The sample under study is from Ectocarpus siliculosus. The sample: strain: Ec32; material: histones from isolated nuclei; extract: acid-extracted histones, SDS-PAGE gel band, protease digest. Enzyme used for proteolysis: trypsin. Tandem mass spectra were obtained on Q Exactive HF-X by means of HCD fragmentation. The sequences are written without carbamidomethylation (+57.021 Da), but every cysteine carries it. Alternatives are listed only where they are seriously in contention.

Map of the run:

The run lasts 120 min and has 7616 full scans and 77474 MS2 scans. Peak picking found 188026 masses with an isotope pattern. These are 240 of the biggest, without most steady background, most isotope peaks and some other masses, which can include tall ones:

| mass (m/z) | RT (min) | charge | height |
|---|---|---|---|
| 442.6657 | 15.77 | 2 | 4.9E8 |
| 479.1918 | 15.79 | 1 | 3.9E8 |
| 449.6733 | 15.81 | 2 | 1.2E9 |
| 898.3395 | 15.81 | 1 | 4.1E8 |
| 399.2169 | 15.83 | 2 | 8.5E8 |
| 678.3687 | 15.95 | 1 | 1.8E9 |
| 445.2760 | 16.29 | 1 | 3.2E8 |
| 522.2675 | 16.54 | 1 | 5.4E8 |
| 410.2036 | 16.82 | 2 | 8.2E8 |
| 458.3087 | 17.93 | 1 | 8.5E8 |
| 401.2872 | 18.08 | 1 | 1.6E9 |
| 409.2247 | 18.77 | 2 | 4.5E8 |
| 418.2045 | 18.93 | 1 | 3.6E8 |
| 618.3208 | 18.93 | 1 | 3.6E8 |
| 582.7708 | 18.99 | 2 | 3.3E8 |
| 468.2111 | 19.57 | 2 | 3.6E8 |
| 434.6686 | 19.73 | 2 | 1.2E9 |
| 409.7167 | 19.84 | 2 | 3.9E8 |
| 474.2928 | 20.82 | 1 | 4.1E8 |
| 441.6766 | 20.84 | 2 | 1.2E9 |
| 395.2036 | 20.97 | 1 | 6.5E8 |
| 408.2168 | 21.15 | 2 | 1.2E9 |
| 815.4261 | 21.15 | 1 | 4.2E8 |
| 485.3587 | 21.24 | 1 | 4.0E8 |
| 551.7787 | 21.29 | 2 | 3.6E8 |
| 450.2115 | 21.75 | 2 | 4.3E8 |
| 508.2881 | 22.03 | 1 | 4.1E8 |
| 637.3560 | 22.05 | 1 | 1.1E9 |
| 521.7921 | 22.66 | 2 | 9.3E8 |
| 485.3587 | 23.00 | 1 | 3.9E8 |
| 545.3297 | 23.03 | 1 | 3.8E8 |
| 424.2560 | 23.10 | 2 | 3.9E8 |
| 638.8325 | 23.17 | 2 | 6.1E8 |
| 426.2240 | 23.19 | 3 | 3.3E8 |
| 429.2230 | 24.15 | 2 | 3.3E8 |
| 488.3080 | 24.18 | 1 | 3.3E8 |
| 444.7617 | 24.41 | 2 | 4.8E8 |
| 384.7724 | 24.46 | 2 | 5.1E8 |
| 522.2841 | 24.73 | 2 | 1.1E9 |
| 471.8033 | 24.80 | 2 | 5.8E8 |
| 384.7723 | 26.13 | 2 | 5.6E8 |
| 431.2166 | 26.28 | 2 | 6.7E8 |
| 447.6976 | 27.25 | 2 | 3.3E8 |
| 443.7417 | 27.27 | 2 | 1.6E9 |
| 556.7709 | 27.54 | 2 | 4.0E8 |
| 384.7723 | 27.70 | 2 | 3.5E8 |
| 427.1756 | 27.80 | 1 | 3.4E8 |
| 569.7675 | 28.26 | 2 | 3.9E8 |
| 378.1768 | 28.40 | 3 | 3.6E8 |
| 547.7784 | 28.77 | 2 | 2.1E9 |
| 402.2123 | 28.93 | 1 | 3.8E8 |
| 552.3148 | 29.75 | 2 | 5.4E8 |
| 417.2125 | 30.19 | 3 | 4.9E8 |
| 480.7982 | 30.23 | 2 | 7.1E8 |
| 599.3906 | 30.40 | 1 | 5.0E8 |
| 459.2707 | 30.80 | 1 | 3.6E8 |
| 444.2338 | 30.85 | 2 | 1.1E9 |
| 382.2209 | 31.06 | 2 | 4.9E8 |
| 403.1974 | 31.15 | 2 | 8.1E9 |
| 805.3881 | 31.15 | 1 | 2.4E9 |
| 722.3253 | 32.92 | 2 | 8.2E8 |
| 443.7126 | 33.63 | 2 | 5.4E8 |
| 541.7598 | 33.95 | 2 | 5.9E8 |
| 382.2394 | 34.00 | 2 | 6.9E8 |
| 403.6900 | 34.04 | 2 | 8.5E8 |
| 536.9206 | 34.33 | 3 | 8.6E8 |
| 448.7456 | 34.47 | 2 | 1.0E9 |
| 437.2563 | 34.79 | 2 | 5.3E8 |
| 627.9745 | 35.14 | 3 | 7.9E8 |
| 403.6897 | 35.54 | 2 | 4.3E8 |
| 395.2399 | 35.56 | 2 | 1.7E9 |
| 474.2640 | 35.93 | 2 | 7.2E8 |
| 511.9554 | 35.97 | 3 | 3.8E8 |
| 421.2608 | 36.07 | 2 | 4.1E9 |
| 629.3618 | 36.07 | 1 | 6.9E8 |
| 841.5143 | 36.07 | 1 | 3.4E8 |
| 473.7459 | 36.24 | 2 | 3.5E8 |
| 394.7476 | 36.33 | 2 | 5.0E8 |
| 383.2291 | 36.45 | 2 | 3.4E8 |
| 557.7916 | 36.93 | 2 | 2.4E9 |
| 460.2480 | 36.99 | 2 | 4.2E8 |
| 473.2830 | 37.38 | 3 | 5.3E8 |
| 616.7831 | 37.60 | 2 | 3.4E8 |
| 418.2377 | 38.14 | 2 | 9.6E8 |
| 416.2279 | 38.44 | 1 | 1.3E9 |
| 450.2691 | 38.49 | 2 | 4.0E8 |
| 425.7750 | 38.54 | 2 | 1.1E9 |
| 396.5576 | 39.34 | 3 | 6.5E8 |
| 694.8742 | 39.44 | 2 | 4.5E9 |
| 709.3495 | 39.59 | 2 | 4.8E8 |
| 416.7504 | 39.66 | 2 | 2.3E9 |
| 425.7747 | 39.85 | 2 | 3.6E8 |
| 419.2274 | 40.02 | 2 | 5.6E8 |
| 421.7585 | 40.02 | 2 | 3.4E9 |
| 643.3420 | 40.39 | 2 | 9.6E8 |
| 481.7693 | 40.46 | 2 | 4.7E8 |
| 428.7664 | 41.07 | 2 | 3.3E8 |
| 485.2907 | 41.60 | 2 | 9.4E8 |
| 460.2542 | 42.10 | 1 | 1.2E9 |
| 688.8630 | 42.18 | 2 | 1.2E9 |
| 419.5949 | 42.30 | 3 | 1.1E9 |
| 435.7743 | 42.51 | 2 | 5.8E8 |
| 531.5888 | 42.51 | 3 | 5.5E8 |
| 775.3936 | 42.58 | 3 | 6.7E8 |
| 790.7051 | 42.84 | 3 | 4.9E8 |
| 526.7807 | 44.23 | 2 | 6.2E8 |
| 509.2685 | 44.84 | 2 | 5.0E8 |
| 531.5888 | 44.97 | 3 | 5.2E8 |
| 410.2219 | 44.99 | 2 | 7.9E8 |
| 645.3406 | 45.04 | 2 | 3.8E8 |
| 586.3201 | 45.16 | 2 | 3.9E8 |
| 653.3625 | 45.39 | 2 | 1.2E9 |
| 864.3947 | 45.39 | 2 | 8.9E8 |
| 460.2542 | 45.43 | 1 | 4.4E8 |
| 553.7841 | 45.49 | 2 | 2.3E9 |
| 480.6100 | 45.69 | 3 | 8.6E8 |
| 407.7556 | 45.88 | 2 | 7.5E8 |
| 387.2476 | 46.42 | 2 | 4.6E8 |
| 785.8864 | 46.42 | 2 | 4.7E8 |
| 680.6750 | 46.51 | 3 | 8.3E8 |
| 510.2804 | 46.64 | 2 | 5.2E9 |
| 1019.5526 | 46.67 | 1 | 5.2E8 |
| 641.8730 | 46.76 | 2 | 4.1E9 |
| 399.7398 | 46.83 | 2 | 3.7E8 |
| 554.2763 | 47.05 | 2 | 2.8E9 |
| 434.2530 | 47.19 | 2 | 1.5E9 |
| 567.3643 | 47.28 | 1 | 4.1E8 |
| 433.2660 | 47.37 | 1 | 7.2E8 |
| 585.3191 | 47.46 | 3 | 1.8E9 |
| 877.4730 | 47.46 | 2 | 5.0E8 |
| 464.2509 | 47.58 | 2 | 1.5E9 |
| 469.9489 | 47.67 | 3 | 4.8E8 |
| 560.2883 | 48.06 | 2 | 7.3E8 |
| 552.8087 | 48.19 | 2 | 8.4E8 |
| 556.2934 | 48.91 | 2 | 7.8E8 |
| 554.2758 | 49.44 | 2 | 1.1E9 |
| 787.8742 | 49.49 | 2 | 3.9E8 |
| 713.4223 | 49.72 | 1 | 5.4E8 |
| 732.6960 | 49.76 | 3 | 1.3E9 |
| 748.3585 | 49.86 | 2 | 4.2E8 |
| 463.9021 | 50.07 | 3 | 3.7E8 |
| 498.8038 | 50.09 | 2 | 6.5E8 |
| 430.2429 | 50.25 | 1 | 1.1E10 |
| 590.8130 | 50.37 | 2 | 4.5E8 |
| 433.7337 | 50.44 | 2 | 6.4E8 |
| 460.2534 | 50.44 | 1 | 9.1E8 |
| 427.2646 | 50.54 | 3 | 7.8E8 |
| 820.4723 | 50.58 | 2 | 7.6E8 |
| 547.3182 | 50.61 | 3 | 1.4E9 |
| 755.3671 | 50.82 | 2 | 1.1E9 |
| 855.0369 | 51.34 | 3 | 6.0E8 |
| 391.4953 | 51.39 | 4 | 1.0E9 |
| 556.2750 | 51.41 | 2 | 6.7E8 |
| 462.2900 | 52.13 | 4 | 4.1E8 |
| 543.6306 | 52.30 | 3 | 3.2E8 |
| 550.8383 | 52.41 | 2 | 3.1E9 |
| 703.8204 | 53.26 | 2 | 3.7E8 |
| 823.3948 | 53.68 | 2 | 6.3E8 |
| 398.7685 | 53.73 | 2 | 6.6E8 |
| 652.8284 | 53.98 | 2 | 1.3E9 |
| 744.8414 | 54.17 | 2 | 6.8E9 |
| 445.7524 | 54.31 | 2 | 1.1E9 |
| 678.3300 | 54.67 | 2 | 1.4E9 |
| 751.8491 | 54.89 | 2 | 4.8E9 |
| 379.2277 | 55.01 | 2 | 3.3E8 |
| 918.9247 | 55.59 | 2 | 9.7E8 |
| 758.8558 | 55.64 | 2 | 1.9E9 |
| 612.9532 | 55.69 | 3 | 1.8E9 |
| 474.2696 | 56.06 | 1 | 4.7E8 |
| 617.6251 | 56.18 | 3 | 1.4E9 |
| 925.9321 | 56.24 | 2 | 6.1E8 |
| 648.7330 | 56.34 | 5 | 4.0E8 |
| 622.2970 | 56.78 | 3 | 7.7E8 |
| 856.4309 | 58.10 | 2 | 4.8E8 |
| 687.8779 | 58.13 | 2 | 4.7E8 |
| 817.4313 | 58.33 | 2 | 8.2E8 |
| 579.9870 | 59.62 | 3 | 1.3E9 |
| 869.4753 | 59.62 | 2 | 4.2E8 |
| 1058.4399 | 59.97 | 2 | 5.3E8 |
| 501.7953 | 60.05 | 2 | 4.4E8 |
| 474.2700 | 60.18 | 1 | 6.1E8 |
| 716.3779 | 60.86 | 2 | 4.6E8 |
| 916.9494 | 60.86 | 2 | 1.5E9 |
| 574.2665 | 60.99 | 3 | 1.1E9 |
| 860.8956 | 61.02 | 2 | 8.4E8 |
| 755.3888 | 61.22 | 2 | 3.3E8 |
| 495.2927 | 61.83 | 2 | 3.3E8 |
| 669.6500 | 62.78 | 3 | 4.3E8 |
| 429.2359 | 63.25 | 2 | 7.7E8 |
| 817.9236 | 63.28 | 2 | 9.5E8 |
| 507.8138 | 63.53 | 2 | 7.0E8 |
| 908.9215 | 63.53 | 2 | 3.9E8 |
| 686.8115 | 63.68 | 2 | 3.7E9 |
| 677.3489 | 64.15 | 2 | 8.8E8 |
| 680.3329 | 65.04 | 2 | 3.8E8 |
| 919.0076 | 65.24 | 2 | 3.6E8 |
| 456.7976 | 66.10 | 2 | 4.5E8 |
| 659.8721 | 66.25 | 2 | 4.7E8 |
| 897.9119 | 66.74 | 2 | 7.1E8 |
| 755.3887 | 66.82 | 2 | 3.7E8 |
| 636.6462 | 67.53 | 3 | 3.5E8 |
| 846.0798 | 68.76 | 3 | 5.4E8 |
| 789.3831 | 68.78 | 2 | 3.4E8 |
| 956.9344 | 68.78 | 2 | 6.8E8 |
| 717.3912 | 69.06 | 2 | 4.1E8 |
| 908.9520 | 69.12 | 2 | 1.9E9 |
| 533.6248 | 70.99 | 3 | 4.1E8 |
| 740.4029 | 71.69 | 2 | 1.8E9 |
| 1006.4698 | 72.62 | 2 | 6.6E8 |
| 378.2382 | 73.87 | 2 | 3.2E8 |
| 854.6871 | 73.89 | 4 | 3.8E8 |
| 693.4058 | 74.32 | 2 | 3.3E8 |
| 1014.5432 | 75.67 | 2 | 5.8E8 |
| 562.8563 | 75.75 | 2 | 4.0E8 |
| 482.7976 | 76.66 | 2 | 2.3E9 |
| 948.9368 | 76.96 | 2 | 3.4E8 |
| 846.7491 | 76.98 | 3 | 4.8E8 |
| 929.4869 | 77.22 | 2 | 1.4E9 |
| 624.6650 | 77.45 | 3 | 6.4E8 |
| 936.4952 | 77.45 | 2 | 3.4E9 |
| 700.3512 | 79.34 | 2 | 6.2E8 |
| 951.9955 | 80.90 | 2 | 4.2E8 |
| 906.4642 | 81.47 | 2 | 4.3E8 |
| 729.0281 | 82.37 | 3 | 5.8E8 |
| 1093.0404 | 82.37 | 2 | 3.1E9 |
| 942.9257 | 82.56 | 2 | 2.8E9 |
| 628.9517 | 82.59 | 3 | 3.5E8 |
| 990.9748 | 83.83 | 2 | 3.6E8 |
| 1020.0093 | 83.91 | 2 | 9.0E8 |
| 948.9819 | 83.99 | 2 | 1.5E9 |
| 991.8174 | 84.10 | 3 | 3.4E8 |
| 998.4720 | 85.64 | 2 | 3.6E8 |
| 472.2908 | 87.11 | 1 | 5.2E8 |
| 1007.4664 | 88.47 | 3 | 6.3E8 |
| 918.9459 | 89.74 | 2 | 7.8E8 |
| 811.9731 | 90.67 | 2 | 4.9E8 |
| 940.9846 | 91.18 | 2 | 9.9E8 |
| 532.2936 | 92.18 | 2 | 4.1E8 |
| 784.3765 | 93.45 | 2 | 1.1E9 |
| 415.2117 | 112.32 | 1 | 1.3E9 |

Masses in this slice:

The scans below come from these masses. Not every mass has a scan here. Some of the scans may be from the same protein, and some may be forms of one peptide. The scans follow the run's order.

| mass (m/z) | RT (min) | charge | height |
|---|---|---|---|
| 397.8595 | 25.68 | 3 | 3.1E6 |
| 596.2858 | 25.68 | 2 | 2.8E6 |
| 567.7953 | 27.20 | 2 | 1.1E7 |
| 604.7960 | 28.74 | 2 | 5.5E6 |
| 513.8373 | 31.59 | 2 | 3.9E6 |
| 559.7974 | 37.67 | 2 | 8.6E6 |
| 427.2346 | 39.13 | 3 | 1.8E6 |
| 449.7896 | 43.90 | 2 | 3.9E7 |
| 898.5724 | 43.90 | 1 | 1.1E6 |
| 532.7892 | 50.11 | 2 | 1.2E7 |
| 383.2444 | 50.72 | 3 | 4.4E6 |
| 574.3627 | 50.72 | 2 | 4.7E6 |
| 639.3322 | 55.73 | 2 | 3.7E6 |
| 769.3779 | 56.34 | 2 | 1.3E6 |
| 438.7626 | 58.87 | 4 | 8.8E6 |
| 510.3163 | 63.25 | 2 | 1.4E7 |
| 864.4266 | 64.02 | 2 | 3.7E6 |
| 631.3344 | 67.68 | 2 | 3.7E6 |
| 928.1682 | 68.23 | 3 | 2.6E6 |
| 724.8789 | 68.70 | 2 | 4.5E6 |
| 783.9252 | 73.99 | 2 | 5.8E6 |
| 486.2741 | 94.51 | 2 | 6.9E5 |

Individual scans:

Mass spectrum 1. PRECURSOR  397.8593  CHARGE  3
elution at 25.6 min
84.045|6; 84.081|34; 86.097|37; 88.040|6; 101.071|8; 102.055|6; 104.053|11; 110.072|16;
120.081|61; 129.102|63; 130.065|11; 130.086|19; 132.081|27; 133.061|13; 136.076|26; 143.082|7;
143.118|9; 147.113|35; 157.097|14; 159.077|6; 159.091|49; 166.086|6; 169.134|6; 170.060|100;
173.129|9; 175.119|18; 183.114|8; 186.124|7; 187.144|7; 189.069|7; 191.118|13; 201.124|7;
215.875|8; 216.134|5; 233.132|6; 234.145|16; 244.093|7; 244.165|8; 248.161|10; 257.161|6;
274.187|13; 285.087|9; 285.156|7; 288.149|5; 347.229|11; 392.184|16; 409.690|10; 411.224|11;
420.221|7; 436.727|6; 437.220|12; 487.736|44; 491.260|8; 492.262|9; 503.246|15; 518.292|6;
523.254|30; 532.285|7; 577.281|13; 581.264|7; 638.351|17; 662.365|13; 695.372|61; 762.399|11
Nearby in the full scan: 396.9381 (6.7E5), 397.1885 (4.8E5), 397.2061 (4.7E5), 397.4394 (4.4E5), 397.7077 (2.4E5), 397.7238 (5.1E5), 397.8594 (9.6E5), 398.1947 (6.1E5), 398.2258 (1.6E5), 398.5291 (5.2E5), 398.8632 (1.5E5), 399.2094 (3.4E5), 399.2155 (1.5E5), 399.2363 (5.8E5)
Ion assignments: {"147.113": "y1+ +K", "234.145": "y2+ +S", "347.229": "y3+ +L", "577.281": "y5+ +DD", "762.399": "y7+ +GK", "503.246": "y9++ +DQ", "129.102": "y1-H2O+", "130.086": "y1-NH3+", "216.134": "y2-H2O+", "436.727": "y8-H2O++", "437.220": "y8-NH3++", "392.184": "precursor-NH3+++", "84.045": "imm Q-NH3", "84.081": "imm K-NH3", "86.097": "imm L/I", "88.040": "imm D", "101.071": "imm Q", "159.091": "imm W"}
Putative peptide: WDQGKDDLSK
Conf.: confident, 99%
Protein: ATP synthase subunit b, chloroplastic (atpF, D1J795)

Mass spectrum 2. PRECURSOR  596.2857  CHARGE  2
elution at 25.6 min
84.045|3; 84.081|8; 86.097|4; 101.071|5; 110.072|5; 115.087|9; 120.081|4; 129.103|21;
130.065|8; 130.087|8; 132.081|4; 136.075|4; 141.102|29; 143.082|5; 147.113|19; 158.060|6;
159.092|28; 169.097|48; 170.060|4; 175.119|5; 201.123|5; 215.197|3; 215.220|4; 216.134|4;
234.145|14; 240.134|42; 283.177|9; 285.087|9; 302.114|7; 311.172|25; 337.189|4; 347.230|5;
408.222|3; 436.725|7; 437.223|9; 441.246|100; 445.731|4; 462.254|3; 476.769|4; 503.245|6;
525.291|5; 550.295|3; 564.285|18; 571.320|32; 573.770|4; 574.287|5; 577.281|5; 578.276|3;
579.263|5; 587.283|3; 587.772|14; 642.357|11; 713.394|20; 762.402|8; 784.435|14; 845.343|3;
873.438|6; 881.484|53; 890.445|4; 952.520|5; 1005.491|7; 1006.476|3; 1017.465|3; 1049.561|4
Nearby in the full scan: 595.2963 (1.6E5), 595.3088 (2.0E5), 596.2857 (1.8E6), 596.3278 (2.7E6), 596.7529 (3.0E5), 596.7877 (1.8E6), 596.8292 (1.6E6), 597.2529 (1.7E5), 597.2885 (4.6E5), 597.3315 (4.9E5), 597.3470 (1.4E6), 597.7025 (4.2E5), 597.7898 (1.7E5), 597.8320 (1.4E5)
Same neutral mass as scan 1, at another charge and at about the same time. The peaks in common include that scan's y1+, y2+, y3+, y5+, y7+ and y9++.
Ion assignments: {"147.113": "y1+ +K", "234.145": "y2+ +S", "347.230": "y3+ +L", "462.254": "y4+ +D", "577.281": "y5+ +D", "762.402": "y7+ +GK", "890.445": "y8+ +Q", "445.731": "y8++", "1005.491": "y9+ +D", "503.245": "y9++", "302.114": "b2+ +WD", "845.343": "b7+", "129.103": "y1-H2O+", "130.087": "y1-NH3+", "216.134": "y2-H2O+", "873.438": "y8-NH3+", "436.725": "y8-H2O++", "437.223": "y8-NH3++", "587.283": "precursor-H2O++", "587.772": "precursor-NH3++", "84.045": "imm Q-NH3", "84.081": "imm K-NH3", "86.097": "imm L/I", "101.071": "imm Q", "159.092": "imm W"}
Putative peptide: WDQGKDDLSK
Conf.: confident, 99%
Protein: ATP synthase subunit b, chloroplastic (atpF, D1J795)

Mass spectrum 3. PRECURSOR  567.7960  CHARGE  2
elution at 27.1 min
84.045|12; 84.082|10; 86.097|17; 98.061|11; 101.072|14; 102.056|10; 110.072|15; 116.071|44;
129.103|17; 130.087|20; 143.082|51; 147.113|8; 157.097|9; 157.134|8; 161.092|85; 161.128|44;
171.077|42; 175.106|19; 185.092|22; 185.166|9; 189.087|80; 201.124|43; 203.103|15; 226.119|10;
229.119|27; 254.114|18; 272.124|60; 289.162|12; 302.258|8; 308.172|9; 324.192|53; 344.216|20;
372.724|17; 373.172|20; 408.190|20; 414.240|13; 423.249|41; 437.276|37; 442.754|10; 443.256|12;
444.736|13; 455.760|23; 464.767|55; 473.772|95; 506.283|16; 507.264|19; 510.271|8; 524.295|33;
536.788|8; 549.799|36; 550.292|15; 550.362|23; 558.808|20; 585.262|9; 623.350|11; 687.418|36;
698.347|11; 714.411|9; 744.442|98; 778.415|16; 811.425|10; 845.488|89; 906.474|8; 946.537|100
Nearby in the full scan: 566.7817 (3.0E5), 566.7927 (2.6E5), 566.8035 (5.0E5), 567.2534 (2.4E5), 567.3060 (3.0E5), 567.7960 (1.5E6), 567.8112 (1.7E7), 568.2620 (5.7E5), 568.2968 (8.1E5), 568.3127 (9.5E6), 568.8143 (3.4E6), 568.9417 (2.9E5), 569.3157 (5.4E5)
Ion assignments: {"147.113": "y1+ +K", "408.190": "y3+ +NM[+15.9949]", "507.264": "y4+ +V", "778.415": "y7+ +SAI", "906.474": "y8+ +Q", "229.119": "b2+ +VE", "129.103": "y1-H2O+", "130.087": "y1-NH3+", "444.736": "y8-H2O++", "201.124": "a2+", "84.045": "imm E-H2O", "84.082": "imm K-NH3", "86.097": "imm L/I", "101.072": "imm Q", "102.056": "imm E"}
Putative peptide: VEQSAIVNM[+15.9949]K
Conf.: fairly confident, 90%
Protein: ATP synthase subunit b, chloroplastic (atpF, D1J795)

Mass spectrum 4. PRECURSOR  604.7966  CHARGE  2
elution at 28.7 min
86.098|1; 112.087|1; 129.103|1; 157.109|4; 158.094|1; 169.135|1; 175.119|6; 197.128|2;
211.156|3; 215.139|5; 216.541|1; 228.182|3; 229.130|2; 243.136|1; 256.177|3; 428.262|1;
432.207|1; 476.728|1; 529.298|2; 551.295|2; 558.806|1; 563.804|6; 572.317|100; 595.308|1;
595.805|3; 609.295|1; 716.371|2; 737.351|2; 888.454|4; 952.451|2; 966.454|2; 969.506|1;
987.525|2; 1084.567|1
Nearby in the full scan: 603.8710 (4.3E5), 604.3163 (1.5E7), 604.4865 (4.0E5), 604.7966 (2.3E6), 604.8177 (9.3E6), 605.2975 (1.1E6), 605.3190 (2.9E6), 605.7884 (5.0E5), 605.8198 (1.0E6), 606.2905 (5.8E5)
Ion assignments: {"609.295": "y5+", "737.351": "y6+ +Q", "966.454": "y8+ +TQ", "243.136": "b2+ +EI", "129.103": "y1-H2O+", "215.139": "a2+", "86.098": "imm L/I"}
Putative peptide: EITQQMETTK
Conf.: fairly confident, 90%
Protein: ATP synthase subunit b, chloroplastic (atpF, D1J795)

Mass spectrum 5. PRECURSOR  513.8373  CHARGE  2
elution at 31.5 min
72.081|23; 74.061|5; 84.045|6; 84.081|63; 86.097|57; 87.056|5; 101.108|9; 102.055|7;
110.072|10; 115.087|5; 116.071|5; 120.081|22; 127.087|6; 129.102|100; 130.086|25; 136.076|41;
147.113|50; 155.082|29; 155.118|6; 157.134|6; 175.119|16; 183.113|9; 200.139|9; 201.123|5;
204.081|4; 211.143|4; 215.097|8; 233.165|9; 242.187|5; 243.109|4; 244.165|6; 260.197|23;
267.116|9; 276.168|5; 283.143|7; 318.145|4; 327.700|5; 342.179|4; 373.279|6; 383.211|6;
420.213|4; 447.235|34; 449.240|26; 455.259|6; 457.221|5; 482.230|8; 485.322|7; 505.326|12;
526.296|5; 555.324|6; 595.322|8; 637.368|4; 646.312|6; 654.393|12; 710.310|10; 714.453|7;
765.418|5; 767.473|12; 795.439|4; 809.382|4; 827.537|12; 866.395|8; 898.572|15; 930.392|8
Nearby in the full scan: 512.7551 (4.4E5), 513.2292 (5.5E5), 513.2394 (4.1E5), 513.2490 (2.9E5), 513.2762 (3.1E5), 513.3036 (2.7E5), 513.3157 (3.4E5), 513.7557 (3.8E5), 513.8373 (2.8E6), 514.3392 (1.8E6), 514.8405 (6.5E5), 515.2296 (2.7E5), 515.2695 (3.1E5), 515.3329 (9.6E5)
Ion assignments: {"147.113": "y1+ +K", "260.197": "y2+ +L", "373.279": "y3+ +I", "714.453": "y6+ +NQV", "827.537": "y7+ +L", "898.572": "y8+ +A", "200.139": "b2+ +KA", "555.324": "b5+ +LNQ", "654.393": "b6+ +V", "327.700": "b6++", "767.473": "b7+ +I", "129.102": "y1-H2O+", "130.086": "y1-NH3+", "242.187": "y2-H2O+", "183.113": "b2-NH3+", "637.368": "b6-NH3+", "101.108": "a1+", "505.326": "precursor-NH3++", "342.179": "int NQV", "455.259": "int LNQV", "72.081": "imm V", "84.045": "imm Q-NH3", "84.081": "imm K-NH3", "86.097": "imm L/I", "87.056": "imm N"}
Putative peptide: KALNQVILK
Conf.: confident, 99%
Protein: ATP synthase subunit b, chloroplastic (atpF, D1J795)

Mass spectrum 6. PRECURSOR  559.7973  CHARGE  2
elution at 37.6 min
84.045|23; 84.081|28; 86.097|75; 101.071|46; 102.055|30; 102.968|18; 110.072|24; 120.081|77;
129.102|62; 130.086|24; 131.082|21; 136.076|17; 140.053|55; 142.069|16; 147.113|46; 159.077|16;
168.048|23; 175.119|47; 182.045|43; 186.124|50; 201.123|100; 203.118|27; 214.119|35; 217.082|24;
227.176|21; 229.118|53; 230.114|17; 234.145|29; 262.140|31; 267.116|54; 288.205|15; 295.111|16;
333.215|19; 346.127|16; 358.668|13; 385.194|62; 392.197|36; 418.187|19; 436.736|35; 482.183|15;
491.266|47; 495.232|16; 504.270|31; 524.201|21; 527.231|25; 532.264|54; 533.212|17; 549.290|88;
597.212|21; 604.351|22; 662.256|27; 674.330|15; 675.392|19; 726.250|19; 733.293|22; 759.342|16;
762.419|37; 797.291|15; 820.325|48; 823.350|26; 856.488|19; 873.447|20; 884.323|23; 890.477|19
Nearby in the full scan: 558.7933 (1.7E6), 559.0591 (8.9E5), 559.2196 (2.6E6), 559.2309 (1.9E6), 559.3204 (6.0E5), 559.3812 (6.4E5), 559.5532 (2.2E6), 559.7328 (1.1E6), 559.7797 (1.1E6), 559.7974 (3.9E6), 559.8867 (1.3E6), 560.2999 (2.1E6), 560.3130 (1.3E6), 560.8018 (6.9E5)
Relative to scan 3, this peptide measures about 16.00 Da lighter. The peaks in common include scan 3's b2+ and y1+. Shifted by that mass: scan 3's y3+ to 392.197, y4+ to 491.266, y7+ to 762.419, y8+ to 890.477.
Ion assignments: {"147.113": "y1+ +K", "392.197": "y3+ +NM", "491.266": "y4+ +V", "604.351": "y5+ +I", "675.392": "y6+ +A", "762.419": "y7+ +S", "890.477": "y8+ +Q", "229.118": "b2+ +VE", "129.102": "y1-H2O+", "130.086": "y1-NH3+", "873.447": "y8-NH3+", "436.736": "y8-H2O++", "201.123": "a2+", "84.045": "imm E-H2O", "84.081": "imm K-NH3", "86.097": "imm L/I", "101.071": "imm Q", "102.055": "imm E"}
Putative peptide: VEQSAIVNMK
Conf.: confident, 99%
Protein: ATP synthase subunit b, chloroplastic (atpF, D1J795)

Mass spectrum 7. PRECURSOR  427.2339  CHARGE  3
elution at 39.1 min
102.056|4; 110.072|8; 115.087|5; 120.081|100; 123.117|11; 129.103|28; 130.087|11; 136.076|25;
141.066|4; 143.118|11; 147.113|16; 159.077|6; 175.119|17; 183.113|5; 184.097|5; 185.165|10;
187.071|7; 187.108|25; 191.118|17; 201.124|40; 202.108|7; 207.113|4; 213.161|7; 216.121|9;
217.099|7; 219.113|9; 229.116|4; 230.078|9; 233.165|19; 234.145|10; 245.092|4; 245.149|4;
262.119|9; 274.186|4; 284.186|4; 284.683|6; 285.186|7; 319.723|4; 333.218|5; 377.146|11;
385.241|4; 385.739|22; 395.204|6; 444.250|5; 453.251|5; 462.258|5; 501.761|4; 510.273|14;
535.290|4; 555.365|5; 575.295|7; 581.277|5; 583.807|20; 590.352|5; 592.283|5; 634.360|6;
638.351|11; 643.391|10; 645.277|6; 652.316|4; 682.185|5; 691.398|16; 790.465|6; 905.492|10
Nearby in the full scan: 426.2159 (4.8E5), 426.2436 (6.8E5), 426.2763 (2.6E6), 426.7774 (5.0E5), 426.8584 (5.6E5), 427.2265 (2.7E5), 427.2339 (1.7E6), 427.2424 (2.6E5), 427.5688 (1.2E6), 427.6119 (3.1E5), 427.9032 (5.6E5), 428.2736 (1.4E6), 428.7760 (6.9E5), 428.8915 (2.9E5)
Ion assignments: {"147.113": "y1+ +K", "234.145": "y2+ +S", "333.218": "y3+ +V", "462.258": "y4+ +E", "590.352": "y5+ +K", "691.398": "y6+ +T", "790.465": "y7+ +V", "905.492": "y8+ +D", "453.251": "y8++", "510.273": "y9++ +N", "583.807": "y10++ +F", "129.103": "y1-H2O+", "130.087": "y1-NH3+", "444.250": "y4-H2O+", "501.761": "y9-NH3++", "575.295": "y10-NH3++", "233.165": "a2+", "377.146": "int FND", "102.056": "imm E", "120.081": "imm F"}
Putative peptide: IFNDVTKEVSK
Conf.: confident, 99%
Protein: ATP synthase subunit b, chloroplastic (atpF, D1J795)

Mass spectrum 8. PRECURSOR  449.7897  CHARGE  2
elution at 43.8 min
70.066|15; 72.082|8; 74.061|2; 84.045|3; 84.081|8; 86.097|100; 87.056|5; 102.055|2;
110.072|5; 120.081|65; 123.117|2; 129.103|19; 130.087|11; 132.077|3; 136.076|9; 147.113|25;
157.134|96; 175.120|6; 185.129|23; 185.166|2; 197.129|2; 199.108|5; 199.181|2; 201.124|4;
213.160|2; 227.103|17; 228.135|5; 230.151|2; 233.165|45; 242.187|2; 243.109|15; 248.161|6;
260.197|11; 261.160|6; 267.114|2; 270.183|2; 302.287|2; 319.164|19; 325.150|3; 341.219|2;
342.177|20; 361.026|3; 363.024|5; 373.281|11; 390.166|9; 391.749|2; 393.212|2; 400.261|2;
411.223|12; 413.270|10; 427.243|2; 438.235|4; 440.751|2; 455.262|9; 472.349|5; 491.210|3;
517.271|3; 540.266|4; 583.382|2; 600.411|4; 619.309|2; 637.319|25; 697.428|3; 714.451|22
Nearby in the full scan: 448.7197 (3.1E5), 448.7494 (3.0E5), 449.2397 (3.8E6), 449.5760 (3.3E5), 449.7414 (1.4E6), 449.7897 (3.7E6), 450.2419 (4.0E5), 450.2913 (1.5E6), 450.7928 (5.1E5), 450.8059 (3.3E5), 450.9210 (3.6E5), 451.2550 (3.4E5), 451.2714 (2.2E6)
Compared with scan 5, this peptide measures about 128.10 Da lighter. Recurring here: scan 5's y1+, y2+, y3+ and y6+.
Ion assignments: {"147.113": "y1+ +K", "260.197": "y2+ +L", "373.281": "y3+ +I", "472.349": "y4+ +V", "600.411": "y5+ +Q", "714.451": "y6+ +N", "185.129": "b2+ +AL", "129.103": "y1-H2O+", "130.087": "y1-NH3+", "242.187": "y2-H2O+", "583.382": "y5-NH3+", "697.428": "y6-NH3+", "157.134": "a2+", "185.166": "int VI-CO", "213.160": "int VI", "228.135": "int LN", "243.109": "int NQ", "341.219": "int QVI", "342.177": "int NQV", "455.262": "int LNQV", "72.082": "imm V", "84.045": "imm Q-NH3", "84.081": "imm K-NH3", "86.097": "imm L/I", "87.056": "imm N"}
Putative peptide: ALNQVILK
Conf.: confident, 99%
Protein: ATP synthase subunit b, chloroplastic (atpF, D1J795)

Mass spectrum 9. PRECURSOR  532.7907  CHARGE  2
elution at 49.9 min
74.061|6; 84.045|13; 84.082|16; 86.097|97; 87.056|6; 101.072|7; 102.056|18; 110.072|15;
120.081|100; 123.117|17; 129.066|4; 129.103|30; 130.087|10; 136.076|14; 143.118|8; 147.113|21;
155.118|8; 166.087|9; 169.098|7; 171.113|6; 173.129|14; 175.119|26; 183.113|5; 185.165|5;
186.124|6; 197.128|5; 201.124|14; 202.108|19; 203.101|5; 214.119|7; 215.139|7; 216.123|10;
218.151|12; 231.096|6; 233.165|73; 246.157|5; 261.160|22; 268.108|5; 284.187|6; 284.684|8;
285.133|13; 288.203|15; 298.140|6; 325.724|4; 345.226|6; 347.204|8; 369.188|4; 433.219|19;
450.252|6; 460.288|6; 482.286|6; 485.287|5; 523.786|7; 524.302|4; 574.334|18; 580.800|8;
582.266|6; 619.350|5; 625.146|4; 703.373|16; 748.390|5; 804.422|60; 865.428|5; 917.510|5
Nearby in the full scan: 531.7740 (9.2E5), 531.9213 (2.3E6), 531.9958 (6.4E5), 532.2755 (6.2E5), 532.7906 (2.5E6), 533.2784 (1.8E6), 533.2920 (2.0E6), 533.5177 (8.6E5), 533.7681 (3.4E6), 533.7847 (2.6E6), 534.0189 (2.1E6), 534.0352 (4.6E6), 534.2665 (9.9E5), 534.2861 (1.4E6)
Ion assignments: {"175.119": "y1+ +R", "246.157": "y2+ +A", "347.204": "y3+ +T", "460.288": "y4+ +L", "574.334": "y5+ +N", "703.373": "y6+ +E", "804.422": "y7+ +T", "917.510": "y8+ +L", "261.160": "b2+ +FL", "450.252": "y8-H2O++", "233.165": "a2+", "523.786": "precursor-H2O++", "197.128": "int LT-H2O", "203.101": "int TE-CO", "215.139": "int LT", "231.096": "int TE", "74.061": "imm T", "84.045": "imm E-H2O", "86.097": "imm L/I", "87.056": "imm N", "102.056": "imm E", "120.081": "imm F"}
Putative peptide: FLTENLTAR
Conf.: confident, 99%
Protein: ATP synthase subunit b, chloroplastic (atpF, D1J795)

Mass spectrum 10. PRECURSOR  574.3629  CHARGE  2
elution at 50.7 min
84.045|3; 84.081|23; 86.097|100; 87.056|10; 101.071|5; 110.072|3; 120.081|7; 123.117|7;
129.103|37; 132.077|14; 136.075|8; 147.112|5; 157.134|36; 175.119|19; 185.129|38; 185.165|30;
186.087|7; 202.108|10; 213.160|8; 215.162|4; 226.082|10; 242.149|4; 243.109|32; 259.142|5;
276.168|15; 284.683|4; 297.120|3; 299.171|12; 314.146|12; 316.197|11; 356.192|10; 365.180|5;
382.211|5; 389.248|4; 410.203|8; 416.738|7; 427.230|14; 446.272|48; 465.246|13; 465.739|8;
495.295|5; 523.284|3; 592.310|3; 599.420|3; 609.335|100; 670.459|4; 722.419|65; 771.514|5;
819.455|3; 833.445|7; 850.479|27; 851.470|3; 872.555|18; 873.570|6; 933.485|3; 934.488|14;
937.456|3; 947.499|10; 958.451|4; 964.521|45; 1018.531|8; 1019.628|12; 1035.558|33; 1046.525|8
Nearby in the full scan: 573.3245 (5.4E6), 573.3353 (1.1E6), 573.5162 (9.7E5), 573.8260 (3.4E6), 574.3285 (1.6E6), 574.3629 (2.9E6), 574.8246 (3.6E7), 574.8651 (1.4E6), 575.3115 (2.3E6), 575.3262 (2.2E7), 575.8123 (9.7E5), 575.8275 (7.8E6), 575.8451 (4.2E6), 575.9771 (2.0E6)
Ion assignments: {"175.119": "y1+ +R", "599.420": "y5+", "670.459": "y6+ +A", "771.514": "y7+ +T", "872.555": "y8+ +T", "1019.628": "y9+ +F", "276.168": "b2+ +KF", "259.142": "b2-NH3+", "84.081": "imm K-NH3", "86.097": "imm L/I", "120.081": "imm F"}
Putative peptide: KFTTAIVVLR
Conf.: confident, 99%
Protein: ATP synthase subunit b, chloroplastic (atpF, D1J795)
Looks chimeric with: IANQLYGLTR, 2+, precursor 574.82. Ions: b2+ 185.129, b3+ 299.171, y3+ 389.248, b4+ 427.230, y4+ 446.272, y5+ 609.335, y6+ 722.419, y7+ 850.479, y8+ 964.521, y9+ 1035.558

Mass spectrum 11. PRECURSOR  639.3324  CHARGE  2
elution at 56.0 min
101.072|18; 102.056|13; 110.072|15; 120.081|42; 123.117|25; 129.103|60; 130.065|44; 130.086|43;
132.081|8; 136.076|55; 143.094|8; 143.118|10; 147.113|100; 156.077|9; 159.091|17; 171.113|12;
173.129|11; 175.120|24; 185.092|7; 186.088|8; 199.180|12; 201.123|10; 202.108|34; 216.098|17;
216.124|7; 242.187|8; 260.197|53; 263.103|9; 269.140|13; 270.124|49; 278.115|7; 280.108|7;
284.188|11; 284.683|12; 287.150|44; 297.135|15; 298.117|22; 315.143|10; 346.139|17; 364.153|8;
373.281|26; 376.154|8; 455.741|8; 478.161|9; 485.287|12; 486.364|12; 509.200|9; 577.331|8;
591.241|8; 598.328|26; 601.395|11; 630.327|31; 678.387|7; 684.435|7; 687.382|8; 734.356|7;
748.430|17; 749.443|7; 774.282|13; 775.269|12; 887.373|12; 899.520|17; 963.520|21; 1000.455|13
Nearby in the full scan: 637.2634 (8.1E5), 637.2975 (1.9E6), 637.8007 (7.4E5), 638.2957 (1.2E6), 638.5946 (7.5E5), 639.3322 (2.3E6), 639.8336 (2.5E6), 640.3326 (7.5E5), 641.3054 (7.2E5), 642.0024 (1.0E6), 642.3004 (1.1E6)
Ion assignments: {"147.113": "y1+ +K", "260.197": "y2+ +I", "373.281": "y3+ +I", "486.364": "y4+ +I", "601.395": "y5+ +D", "748.430": "y6+ +M[+15.9949]", "963.520": "y8+ +SQ", "315.143": "b2+ +QW", "129.103": "y1-H2O+", "130.086": "y1-NH3+", "242.187": "y2-H2O+", "899.520": "y8-CH4SO+", "297.135": "b2-H2O+", "298.117": "b2-NH3+", "774.282": "b6-H2O+", "775.269": "b6-NH3+", "887.373": "b7-H2O+", "1000.455": "b8-H2O+", "101.072": "a1+", "287.150": "a2+", "630.327": "precursor-H2O++", "216.098": "int SQ", "376.154": "int M[+15.9949]DI", "478.161": "int SQM[+15.9949]D", "159.091": "imm W"}
Putative peptide: QWSQM[+15.9949]DIIIK
Conf.: confident, 99%
Protein: ATP synthase subunit b, chloroplastic (atpF, D1J795)

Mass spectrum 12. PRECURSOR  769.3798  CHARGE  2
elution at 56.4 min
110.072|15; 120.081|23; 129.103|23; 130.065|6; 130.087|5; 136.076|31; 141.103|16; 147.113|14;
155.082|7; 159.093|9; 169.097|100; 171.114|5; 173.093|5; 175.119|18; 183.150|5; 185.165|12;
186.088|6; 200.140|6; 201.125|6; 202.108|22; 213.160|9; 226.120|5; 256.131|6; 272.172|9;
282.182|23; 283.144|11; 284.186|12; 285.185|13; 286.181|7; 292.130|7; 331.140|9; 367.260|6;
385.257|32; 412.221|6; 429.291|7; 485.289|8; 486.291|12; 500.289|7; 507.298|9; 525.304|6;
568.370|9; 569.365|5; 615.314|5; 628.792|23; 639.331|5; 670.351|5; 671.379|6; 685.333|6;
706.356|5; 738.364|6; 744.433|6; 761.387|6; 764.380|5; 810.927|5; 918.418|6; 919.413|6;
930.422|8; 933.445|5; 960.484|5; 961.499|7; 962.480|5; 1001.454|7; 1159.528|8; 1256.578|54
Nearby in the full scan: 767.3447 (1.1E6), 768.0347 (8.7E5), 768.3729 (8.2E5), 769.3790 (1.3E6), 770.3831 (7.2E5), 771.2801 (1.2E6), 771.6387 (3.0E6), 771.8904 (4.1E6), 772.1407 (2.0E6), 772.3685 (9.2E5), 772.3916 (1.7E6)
Ion assignments: {"175.119": "y1+ +R", "385.257": "y3+ +PL", "500.289": "y4+ +D", "615.314": "y5+ +D", "930.422": "y8+ +AED", "1001.454": "y9+ +A", "1159.528": "y11+ +GT", "1256.578": "y12+ +P", "628.792": "y12++", "685.333": "y13++ +I", "169.097": "b2+ +PA", "282.182": "b3+ +I", "141.103": "a2+", "155.082": "int PG", "173.093": "int TA", "256.131": "int PGT"}
Putative peptide: PAIPGTAAEDDDPLR
Conf.: confident, 99%
Protein: PI31 proteasome regulator N-terminal domain-containing protein (Esi_0051_0122, D7G3L0)

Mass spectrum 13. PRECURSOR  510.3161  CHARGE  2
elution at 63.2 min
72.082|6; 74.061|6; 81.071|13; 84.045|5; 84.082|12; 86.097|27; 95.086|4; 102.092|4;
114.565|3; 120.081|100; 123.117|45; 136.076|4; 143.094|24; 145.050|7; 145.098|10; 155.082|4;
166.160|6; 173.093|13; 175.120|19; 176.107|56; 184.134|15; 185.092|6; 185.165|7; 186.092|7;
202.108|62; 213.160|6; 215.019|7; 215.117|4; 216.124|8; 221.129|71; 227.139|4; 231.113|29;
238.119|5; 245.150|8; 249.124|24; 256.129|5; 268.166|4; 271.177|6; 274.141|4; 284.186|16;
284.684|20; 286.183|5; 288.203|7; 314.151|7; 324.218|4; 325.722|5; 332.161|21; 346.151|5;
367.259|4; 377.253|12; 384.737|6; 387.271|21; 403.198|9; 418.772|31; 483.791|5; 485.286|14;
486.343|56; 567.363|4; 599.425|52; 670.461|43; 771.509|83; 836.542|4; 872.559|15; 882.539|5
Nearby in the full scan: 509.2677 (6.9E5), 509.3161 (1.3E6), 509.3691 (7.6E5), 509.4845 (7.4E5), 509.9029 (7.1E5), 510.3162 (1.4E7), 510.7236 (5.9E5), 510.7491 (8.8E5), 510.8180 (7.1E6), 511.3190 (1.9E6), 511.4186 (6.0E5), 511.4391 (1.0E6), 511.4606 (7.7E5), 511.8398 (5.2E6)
Relative to scan 10, the neutral mass is about 128.09 Da lighter. Shared peaks include that scan's y1+, y5+, y6+, y7+ and y8+.
Ion assignments: {"175.120": "y1+ +R", "288.203": "y2+ +L", "387.271": "y3+ +V", "486.343": "y4+ +V", "599.425": "y5+ +I", "670.461": "y6+ +A", "771.509": "y7+ +T", "872.559": "y8+ +T", "249.124": "b2+ +FT", "271.177": "y2-NH3+", "377.253": "y7-H2O++", "231.113": "b2-H2O+", "332.161": "b3-H2O+", "403.198": "b4-H2O+", "221.129": "a2+", "145.098": "int TA-CO", "155.082": "int TA-H2O", "173.093": "int TA", "185.165": "int IV-CO", "213.160": "int IV", "256.129": "int TTA-H2O", "274.141": "int TTA", "72.082": "imm V", "74.061": "imm T", "86.097": "imm L/I", "120.081": "imm F"}
Putative peptide: FTTAIVVLR
Conf.: confident, 99%
Protein: ATP synthase subunit b, chloroplastic (atpF, D1J795)

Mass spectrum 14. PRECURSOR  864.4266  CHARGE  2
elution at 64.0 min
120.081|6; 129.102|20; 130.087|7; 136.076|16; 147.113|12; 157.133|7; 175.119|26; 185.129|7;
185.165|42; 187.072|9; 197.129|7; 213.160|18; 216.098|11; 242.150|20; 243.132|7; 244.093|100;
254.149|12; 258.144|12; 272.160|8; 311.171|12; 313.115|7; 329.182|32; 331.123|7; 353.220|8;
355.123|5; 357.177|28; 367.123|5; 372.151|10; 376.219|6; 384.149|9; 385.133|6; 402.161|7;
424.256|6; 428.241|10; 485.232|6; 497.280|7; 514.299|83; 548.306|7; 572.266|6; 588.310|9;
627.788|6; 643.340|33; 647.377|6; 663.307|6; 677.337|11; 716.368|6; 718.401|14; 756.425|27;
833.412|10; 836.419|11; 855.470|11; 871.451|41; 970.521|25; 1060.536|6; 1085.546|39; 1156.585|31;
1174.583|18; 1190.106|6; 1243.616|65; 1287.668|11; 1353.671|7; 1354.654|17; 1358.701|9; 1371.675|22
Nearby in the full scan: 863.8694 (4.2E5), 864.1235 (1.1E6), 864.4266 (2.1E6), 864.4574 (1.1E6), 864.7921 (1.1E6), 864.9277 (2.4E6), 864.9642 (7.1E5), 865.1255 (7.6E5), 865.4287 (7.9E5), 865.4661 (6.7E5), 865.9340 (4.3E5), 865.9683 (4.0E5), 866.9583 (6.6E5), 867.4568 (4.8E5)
Ion assignments: {"175.119": "y1+ +R", "514.299": "y4+ +PLE", "643.340": "y5+ +E", "756.425": "y6+ +L", "871.451": "y7+ +D", "970.521": "y8+ +V", "1085.546": "y9+ +D", "1156.585": "y10+ +A", "1243.616": "y11+ +S", "1371.675": "y12+ +Q", "244.093": "b3+ +GGE", "357.177": "b4+ +I", "485.232": "b5+ +Q", "572.266": "b6+ +S", "1353.671": "y12-H2O+", "1354.654": "y12-NH3+", "677.337": "y12-H2O++", "216.098": "a3+", "329.182": "a4+", "187.072": "int GE", "242.150": "int IQ", "243.132": "int EI", "402.161": "int QSAD"}
Putative peptide: GGEIQSADVDLEPLER
Conf.: confident, 99%
Protein: PI31 proteasome regulator N-terminal domain-containing protein (Esi_0051_0122, D7G3L0)

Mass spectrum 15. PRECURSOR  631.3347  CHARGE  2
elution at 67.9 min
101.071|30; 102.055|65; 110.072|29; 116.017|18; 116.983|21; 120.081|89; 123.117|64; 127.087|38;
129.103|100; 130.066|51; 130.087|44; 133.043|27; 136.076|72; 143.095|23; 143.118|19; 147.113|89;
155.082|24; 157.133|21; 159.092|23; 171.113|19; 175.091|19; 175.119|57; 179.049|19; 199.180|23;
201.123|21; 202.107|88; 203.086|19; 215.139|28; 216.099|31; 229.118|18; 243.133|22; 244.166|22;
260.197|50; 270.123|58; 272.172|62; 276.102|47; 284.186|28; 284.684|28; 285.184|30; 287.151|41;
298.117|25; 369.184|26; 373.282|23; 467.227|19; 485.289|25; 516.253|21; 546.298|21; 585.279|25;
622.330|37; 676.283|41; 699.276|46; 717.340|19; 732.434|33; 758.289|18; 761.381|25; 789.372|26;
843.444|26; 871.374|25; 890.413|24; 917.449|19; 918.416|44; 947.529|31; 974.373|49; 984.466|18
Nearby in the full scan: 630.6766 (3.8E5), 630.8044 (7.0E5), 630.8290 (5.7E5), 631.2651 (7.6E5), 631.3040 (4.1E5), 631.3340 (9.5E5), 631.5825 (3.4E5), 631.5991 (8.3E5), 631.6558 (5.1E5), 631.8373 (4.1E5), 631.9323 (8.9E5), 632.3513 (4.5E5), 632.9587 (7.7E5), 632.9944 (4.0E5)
Relative to scan 11, this peptide measures about 16.00 Da lighter. Recurring here: that scan's y1+, y2+ and y3+. Shifted by that mass: scan 11's y6+ to 732.434, y8+ to 947.529.
Ion assignments: {"147.113": "y1+ +K", "260.197": "y2+ +I", "373.282": "y3+ +I", "732.434": "y6+ +MDI", "947.529": "y8+ +SQ", "129.103": "y1-H2O+", "130.087": "y1-NH3+", "298.117": "b2-NH3+", "758.289": "b6-H2O+", "871.374": "b7-H2O+", "984.466": "b8-H2O+", "101.071": "a1+", "287.151": "a2+", "622.330": "precursor-H2O++", "159.092": "imm W"}
Putative peptide: QWSQMDIIIK
Conf.: confident, 99%
Protein: ATP synthase subunit b, chloroplastic (atpF, D1J795)

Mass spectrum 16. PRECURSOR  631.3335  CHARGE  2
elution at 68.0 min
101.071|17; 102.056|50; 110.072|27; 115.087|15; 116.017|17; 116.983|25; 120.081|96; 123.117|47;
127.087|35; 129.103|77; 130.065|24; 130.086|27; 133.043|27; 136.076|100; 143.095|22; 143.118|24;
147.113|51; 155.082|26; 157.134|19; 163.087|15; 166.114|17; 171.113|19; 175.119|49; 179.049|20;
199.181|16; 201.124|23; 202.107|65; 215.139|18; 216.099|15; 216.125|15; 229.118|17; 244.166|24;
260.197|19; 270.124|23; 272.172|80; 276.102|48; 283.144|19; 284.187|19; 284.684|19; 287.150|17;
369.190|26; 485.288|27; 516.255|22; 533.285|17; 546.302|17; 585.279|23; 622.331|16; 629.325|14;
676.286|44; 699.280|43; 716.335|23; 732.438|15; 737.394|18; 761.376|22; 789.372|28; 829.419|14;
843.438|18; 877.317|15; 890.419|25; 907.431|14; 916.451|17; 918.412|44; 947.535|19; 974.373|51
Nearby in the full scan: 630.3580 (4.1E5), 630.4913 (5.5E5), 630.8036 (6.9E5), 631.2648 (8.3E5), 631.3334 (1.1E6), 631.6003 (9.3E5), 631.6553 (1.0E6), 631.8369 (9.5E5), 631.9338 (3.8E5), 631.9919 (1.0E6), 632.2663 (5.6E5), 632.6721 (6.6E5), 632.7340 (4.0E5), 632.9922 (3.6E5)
The same precursor as scan 15 and at about the same time. Recurring here: that scan's y1+, y2+, y6+ and y8+.
Ion assignments: {"147.113": "y1+ +K", "260.197": "y2+ +I", "732.438": "y6+", "947.535": "y8+ +SQ", "129.103": "y1-H2O+", "130.086": "y1-NH3+", "101.071": "a1+", "287.150": "a2+", "622.331": "precursor-H2O++"}
Putative peptide: QWSQMDIIIK
Conf.: fairly confident, 90%
Protein: ATP synthase subunit b, chloroplastic (atpF, D1J795)

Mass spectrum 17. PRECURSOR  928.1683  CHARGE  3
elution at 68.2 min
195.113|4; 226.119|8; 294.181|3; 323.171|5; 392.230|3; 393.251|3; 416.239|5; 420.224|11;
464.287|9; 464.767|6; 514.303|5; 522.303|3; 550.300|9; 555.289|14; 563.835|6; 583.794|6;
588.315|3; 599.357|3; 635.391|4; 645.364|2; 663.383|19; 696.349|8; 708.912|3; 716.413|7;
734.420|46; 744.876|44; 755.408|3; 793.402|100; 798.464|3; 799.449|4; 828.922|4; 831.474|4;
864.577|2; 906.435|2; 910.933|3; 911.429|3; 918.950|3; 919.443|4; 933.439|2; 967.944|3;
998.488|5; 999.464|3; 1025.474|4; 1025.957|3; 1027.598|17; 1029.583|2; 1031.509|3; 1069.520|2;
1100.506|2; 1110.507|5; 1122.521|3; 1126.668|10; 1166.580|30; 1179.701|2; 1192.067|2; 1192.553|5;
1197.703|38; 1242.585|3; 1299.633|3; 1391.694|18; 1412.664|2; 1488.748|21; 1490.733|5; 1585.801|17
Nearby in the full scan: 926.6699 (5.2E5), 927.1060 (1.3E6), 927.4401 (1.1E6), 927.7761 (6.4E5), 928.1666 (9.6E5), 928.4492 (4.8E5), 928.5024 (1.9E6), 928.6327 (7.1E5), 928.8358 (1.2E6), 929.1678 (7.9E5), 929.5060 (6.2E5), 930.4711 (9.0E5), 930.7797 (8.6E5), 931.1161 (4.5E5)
Ion assignments: {"555.289": "y5+", "755.408": "y7+ +TV", "998.488": "y10+ +GGE", "1069.520": "y11+ +A", "1166.580": "y12+ +P", "583.794": "y12++", "1391.694": "y14+ +PQ", "696.349": "y14++", "1488.748": "y15+ +P", "744.876": "y15++", "1585.801": "y16+ +P", "793.402": "y16++", "828.922": "y17++ +A", "550.300": "b5+", "663.383": "b6+ +I", "734.420": "b7+ +A", "831.474": "b8+ +P", "416.239": "b8++", "464.767": "b9++ +P", "1027.598": "b10+ +V", "514.303": "b10++", "1126.668": "b11+ +V", "563.835": "b11++", "1197.703": "b12+ +A", "599.357": "b12++", "716.413": "b7-H2O+", "1179.701": "b12-H2O+", "522.303": "a5+", "635.391": "a6+", "195.113": "int PP", "226.119": "int PQ", "294.181": "int PPV", "323.171": "int PPQ", "393.251": "int PPVV", "420.224": "int PPPQ", "464.287": "int PPVVA", "588.315": "int PPPQPA"}
Putative peptide: EVLAHIAPPVVAPPPQPAGGETVPAPDR
Conf.: confident, 99%
Protein: PI31 proteasome regulator N-terminal domain-containing protein (Esi_0051_0122, D7G3L0)

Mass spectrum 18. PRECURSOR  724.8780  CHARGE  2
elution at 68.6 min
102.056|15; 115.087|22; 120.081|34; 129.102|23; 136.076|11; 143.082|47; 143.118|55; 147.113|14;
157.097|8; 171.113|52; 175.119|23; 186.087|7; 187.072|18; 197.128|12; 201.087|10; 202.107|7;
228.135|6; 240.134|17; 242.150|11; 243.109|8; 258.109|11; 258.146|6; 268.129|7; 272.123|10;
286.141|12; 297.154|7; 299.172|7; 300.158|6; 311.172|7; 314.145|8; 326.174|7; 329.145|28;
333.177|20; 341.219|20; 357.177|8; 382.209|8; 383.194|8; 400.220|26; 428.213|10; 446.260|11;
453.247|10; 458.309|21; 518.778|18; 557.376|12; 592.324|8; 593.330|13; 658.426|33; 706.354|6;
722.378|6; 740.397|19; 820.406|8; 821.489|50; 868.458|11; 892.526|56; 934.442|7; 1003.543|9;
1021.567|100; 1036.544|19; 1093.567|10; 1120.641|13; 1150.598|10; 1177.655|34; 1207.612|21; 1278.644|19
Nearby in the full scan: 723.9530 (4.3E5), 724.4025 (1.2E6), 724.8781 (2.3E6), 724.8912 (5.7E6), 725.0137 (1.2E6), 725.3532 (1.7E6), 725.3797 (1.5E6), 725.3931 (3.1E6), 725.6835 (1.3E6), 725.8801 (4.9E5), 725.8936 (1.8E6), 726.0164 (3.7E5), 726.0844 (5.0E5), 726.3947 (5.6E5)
Ion assignments: {"147.113": "y1+ +K", "333.177": "y3+ +GE", "446.260": "y4+ +L", "593.330": "y5+ +F", "740.397": "y6+ +F", "868.458": "y7+ +Q", "1036.544": "y9+ +PA", "518.778": "y9++", "1093.567": "y10+ +G", "1150.598": "y11+ +G", "1207.612": "y12+ +G", "1278.644": "y13+ +A", "171.113": "b2+ +AV", "242.150": "b3+ +A", "299.172": "b4+ +G", "129.102": "y1-H2O+", "258.146": "y2-H2O+", "143.118": "a2+", "186.087": "int AGG", "228.135": "int VAG", "243.109": "int AGGG", "297.154": "int PAQ", "300.158": "int LGE", "102.056": "imm E", "120.081": "imm F"}
Putative peptide: AVAGGGPAQFFLGEK
Conf.: confident, 99%
Protein: PI31 proteasome regulator N-terminal domain-containing protein (Esi_0051_0122, D7G3L0)

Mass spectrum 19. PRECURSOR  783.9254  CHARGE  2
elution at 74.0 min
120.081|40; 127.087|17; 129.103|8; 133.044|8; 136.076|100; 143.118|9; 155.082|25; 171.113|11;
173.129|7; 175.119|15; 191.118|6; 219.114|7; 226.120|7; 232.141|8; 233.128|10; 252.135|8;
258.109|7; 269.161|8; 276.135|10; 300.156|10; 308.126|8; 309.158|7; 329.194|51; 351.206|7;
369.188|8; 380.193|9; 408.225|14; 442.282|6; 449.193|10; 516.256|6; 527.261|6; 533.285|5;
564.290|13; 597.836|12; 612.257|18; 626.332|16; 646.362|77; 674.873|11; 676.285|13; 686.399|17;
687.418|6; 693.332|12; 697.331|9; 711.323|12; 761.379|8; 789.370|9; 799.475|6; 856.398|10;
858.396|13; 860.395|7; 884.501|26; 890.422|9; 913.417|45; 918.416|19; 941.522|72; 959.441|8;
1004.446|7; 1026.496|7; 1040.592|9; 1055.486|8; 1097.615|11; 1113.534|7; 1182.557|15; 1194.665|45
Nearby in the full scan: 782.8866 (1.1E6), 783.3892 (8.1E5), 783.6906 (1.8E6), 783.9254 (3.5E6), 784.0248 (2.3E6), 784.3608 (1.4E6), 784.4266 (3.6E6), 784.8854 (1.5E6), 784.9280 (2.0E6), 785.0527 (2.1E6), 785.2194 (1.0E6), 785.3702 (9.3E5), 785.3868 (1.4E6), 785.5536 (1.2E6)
Ion assignments: {"175.119": "y1+ +R", "232.141": "y2+ +G", "329.194": "y3+ +P", "442.282": "y4+ +L", "686.399": "y6+ +PF", "884.501": "y8+ +PT", "941.522": "y9+ +G", "1040.592": "y10+ +V", "1097.615": "y11+ +G", "1194.665": "y12+ +P", "597.836": "y12++", "646.362": "y13++ +P", "674.873": "y14++ +G", "219.114": "b2+ +FA", "276.135": "b3+ +G", "527.261": "b6+ +PPG", "626.332": "b7+ +V", "191.118": "a2+", "127.087": "int GP-CO", "155.082": "int GP", "226.120": "int AGP", "252.135": "int GPP", "309.158": "int GPPG", "351.206": "int PPGV", "408.225": "int PPGVG", "120.081": "imm F"}
Putative peptide: FAGPPGVGPTPFLPGR
Conf.: confident, 99%
Protein: PI31 proteasome regulator N-terminal domain-containing protein (Esi_0051_0122, D7G3L0)

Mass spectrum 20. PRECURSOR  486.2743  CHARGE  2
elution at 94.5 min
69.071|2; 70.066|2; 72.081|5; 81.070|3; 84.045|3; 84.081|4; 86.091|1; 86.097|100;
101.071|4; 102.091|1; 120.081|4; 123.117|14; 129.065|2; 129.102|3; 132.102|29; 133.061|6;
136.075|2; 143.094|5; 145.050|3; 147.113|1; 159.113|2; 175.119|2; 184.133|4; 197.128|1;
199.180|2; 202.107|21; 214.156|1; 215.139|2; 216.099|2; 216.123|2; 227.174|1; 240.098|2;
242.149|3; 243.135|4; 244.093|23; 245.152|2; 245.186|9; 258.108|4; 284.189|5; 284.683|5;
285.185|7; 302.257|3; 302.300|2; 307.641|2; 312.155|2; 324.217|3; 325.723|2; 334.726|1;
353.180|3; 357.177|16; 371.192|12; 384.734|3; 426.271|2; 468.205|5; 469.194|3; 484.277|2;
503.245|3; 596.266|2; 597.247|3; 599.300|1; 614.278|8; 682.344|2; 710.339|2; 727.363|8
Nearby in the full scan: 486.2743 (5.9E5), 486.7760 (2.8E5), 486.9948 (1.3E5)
Ion assignments: {"132.102": "y1+ +I", "245.186": "y2+ +L", "244.093": "b2+ +DQ", "357.177": "b3+ +I", "614.278": "b5+ +EQ", "727.363": "b6+ +L", "227.174": "y2-H2O+", "468.205": "b4-H2O+", "469.194": "b4-NH3+", "596.266": "b5-H2O+", "597.247": "b5-NH3+", "710.339": "b6-NH3+", "216.099": "a2+", "214.156": "int QI-CO", "215.139": "int IE-CO", "240.098": "int EQ-H2O", "242.149": "int QI", "243.135": "int IE", "258.108": "int EQ", "353.180": "int QIE-H2O", "371.192": "int QIE", "484.277": "int IEQL", "84.045": "imm E-H2O", "86.097": "imm L/I", "101.071": "imm Q"}
Putative peptide: DQIEQLLI
Conf.: fairly confident, 95%
Protein: Ribosomal protein eL8/eL30/eS12/Gadd45 domain-containing protein (Esi_0047_0121, D7G2C5)

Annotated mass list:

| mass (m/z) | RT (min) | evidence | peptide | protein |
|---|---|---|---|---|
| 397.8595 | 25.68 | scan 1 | WDQGKDDLSK | atpF |
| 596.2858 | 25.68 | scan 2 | WDQGKDDLSK | atpF |
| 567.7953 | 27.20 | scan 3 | VEQSAIVNM[+15.9949]K | atpF |
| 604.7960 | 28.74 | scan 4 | EITQQMETTK | atpF |
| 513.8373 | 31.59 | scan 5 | KALNQVILK | atpF |
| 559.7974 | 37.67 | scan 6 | VEQSAIVNMK | atpF |
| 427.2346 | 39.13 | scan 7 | IFNDVTKEVSK | atpF |
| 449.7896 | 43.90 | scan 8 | ALNQVILK | atpF |
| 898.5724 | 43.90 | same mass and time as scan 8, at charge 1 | ALNQVILK | atpF |
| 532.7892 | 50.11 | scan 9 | FLTENLTAR | atpF |
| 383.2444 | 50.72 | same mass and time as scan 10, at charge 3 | KFTTAIVVLR | atpF |
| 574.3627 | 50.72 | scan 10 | KFTTAIVVLR | atpF |
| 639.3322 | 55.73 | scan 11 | QWSQM[+15.9949]DIIIK | atpF |
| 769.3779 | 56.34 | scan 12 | PAIPGTAAEDDDPLR | PI31 proteasome regulator N-terminal domain-containing protein (D7G3L0) |
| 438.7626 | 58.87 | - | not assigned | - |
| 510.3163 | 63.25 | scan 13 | FTTAIVVLR | atpF |
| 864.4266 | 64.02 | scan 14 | GGEIQSADVDLEPLER | PI31 proteasome regulator N-terminal domain-containing protein (D7G3L0) |
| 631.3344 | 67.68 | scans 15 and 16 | QWSQMDIIIK | atpF |
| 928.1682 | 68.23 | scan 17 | EVLAHIAPPVVAPPPQPAGGETVPAPDR | PI31 proteasome regulator N-terminal domain-containing protein (D7G3L0) |
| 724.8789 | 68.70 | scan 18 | AVAGGGPAQFFLGEK | PI31 proteasome regulator N-terminal domain-containing protein (D7G3L0) |
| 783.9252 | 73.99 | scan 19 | FAGPPGVGPTPFLPGR | PI31 proteasome regulator N-terminal domain-containing protein (D7G3L0) |
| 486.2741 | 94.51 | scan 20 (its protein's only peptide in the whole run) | DQIEQLLI | Ribosomal protein eL8/eL30/eS12/Gadd45 domain-containing protein (D7G2C5) (rests on one peptide) |

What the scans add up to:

- Scans 1, 2, 3, 4, 5, 6, 7, 8, 9, 10, 11, 13, 15 and 16: 10 peptides of ATP synthase subunit b, chloroplastic (atpF, D1J795). These scans cover residues 39-47, 75-94, 102-121, 127-146 and 154-163 of its 169 residues.
- Scans 12, 14, 17, 18 and 19: 5 peptides of PI31 proteasome regulator N-terminal domain-containing protein (Esi_0051_0122, D7G3L0). These scans cover residues 115-145, 167-194, 206-220 and 226-241 of its 348 residues.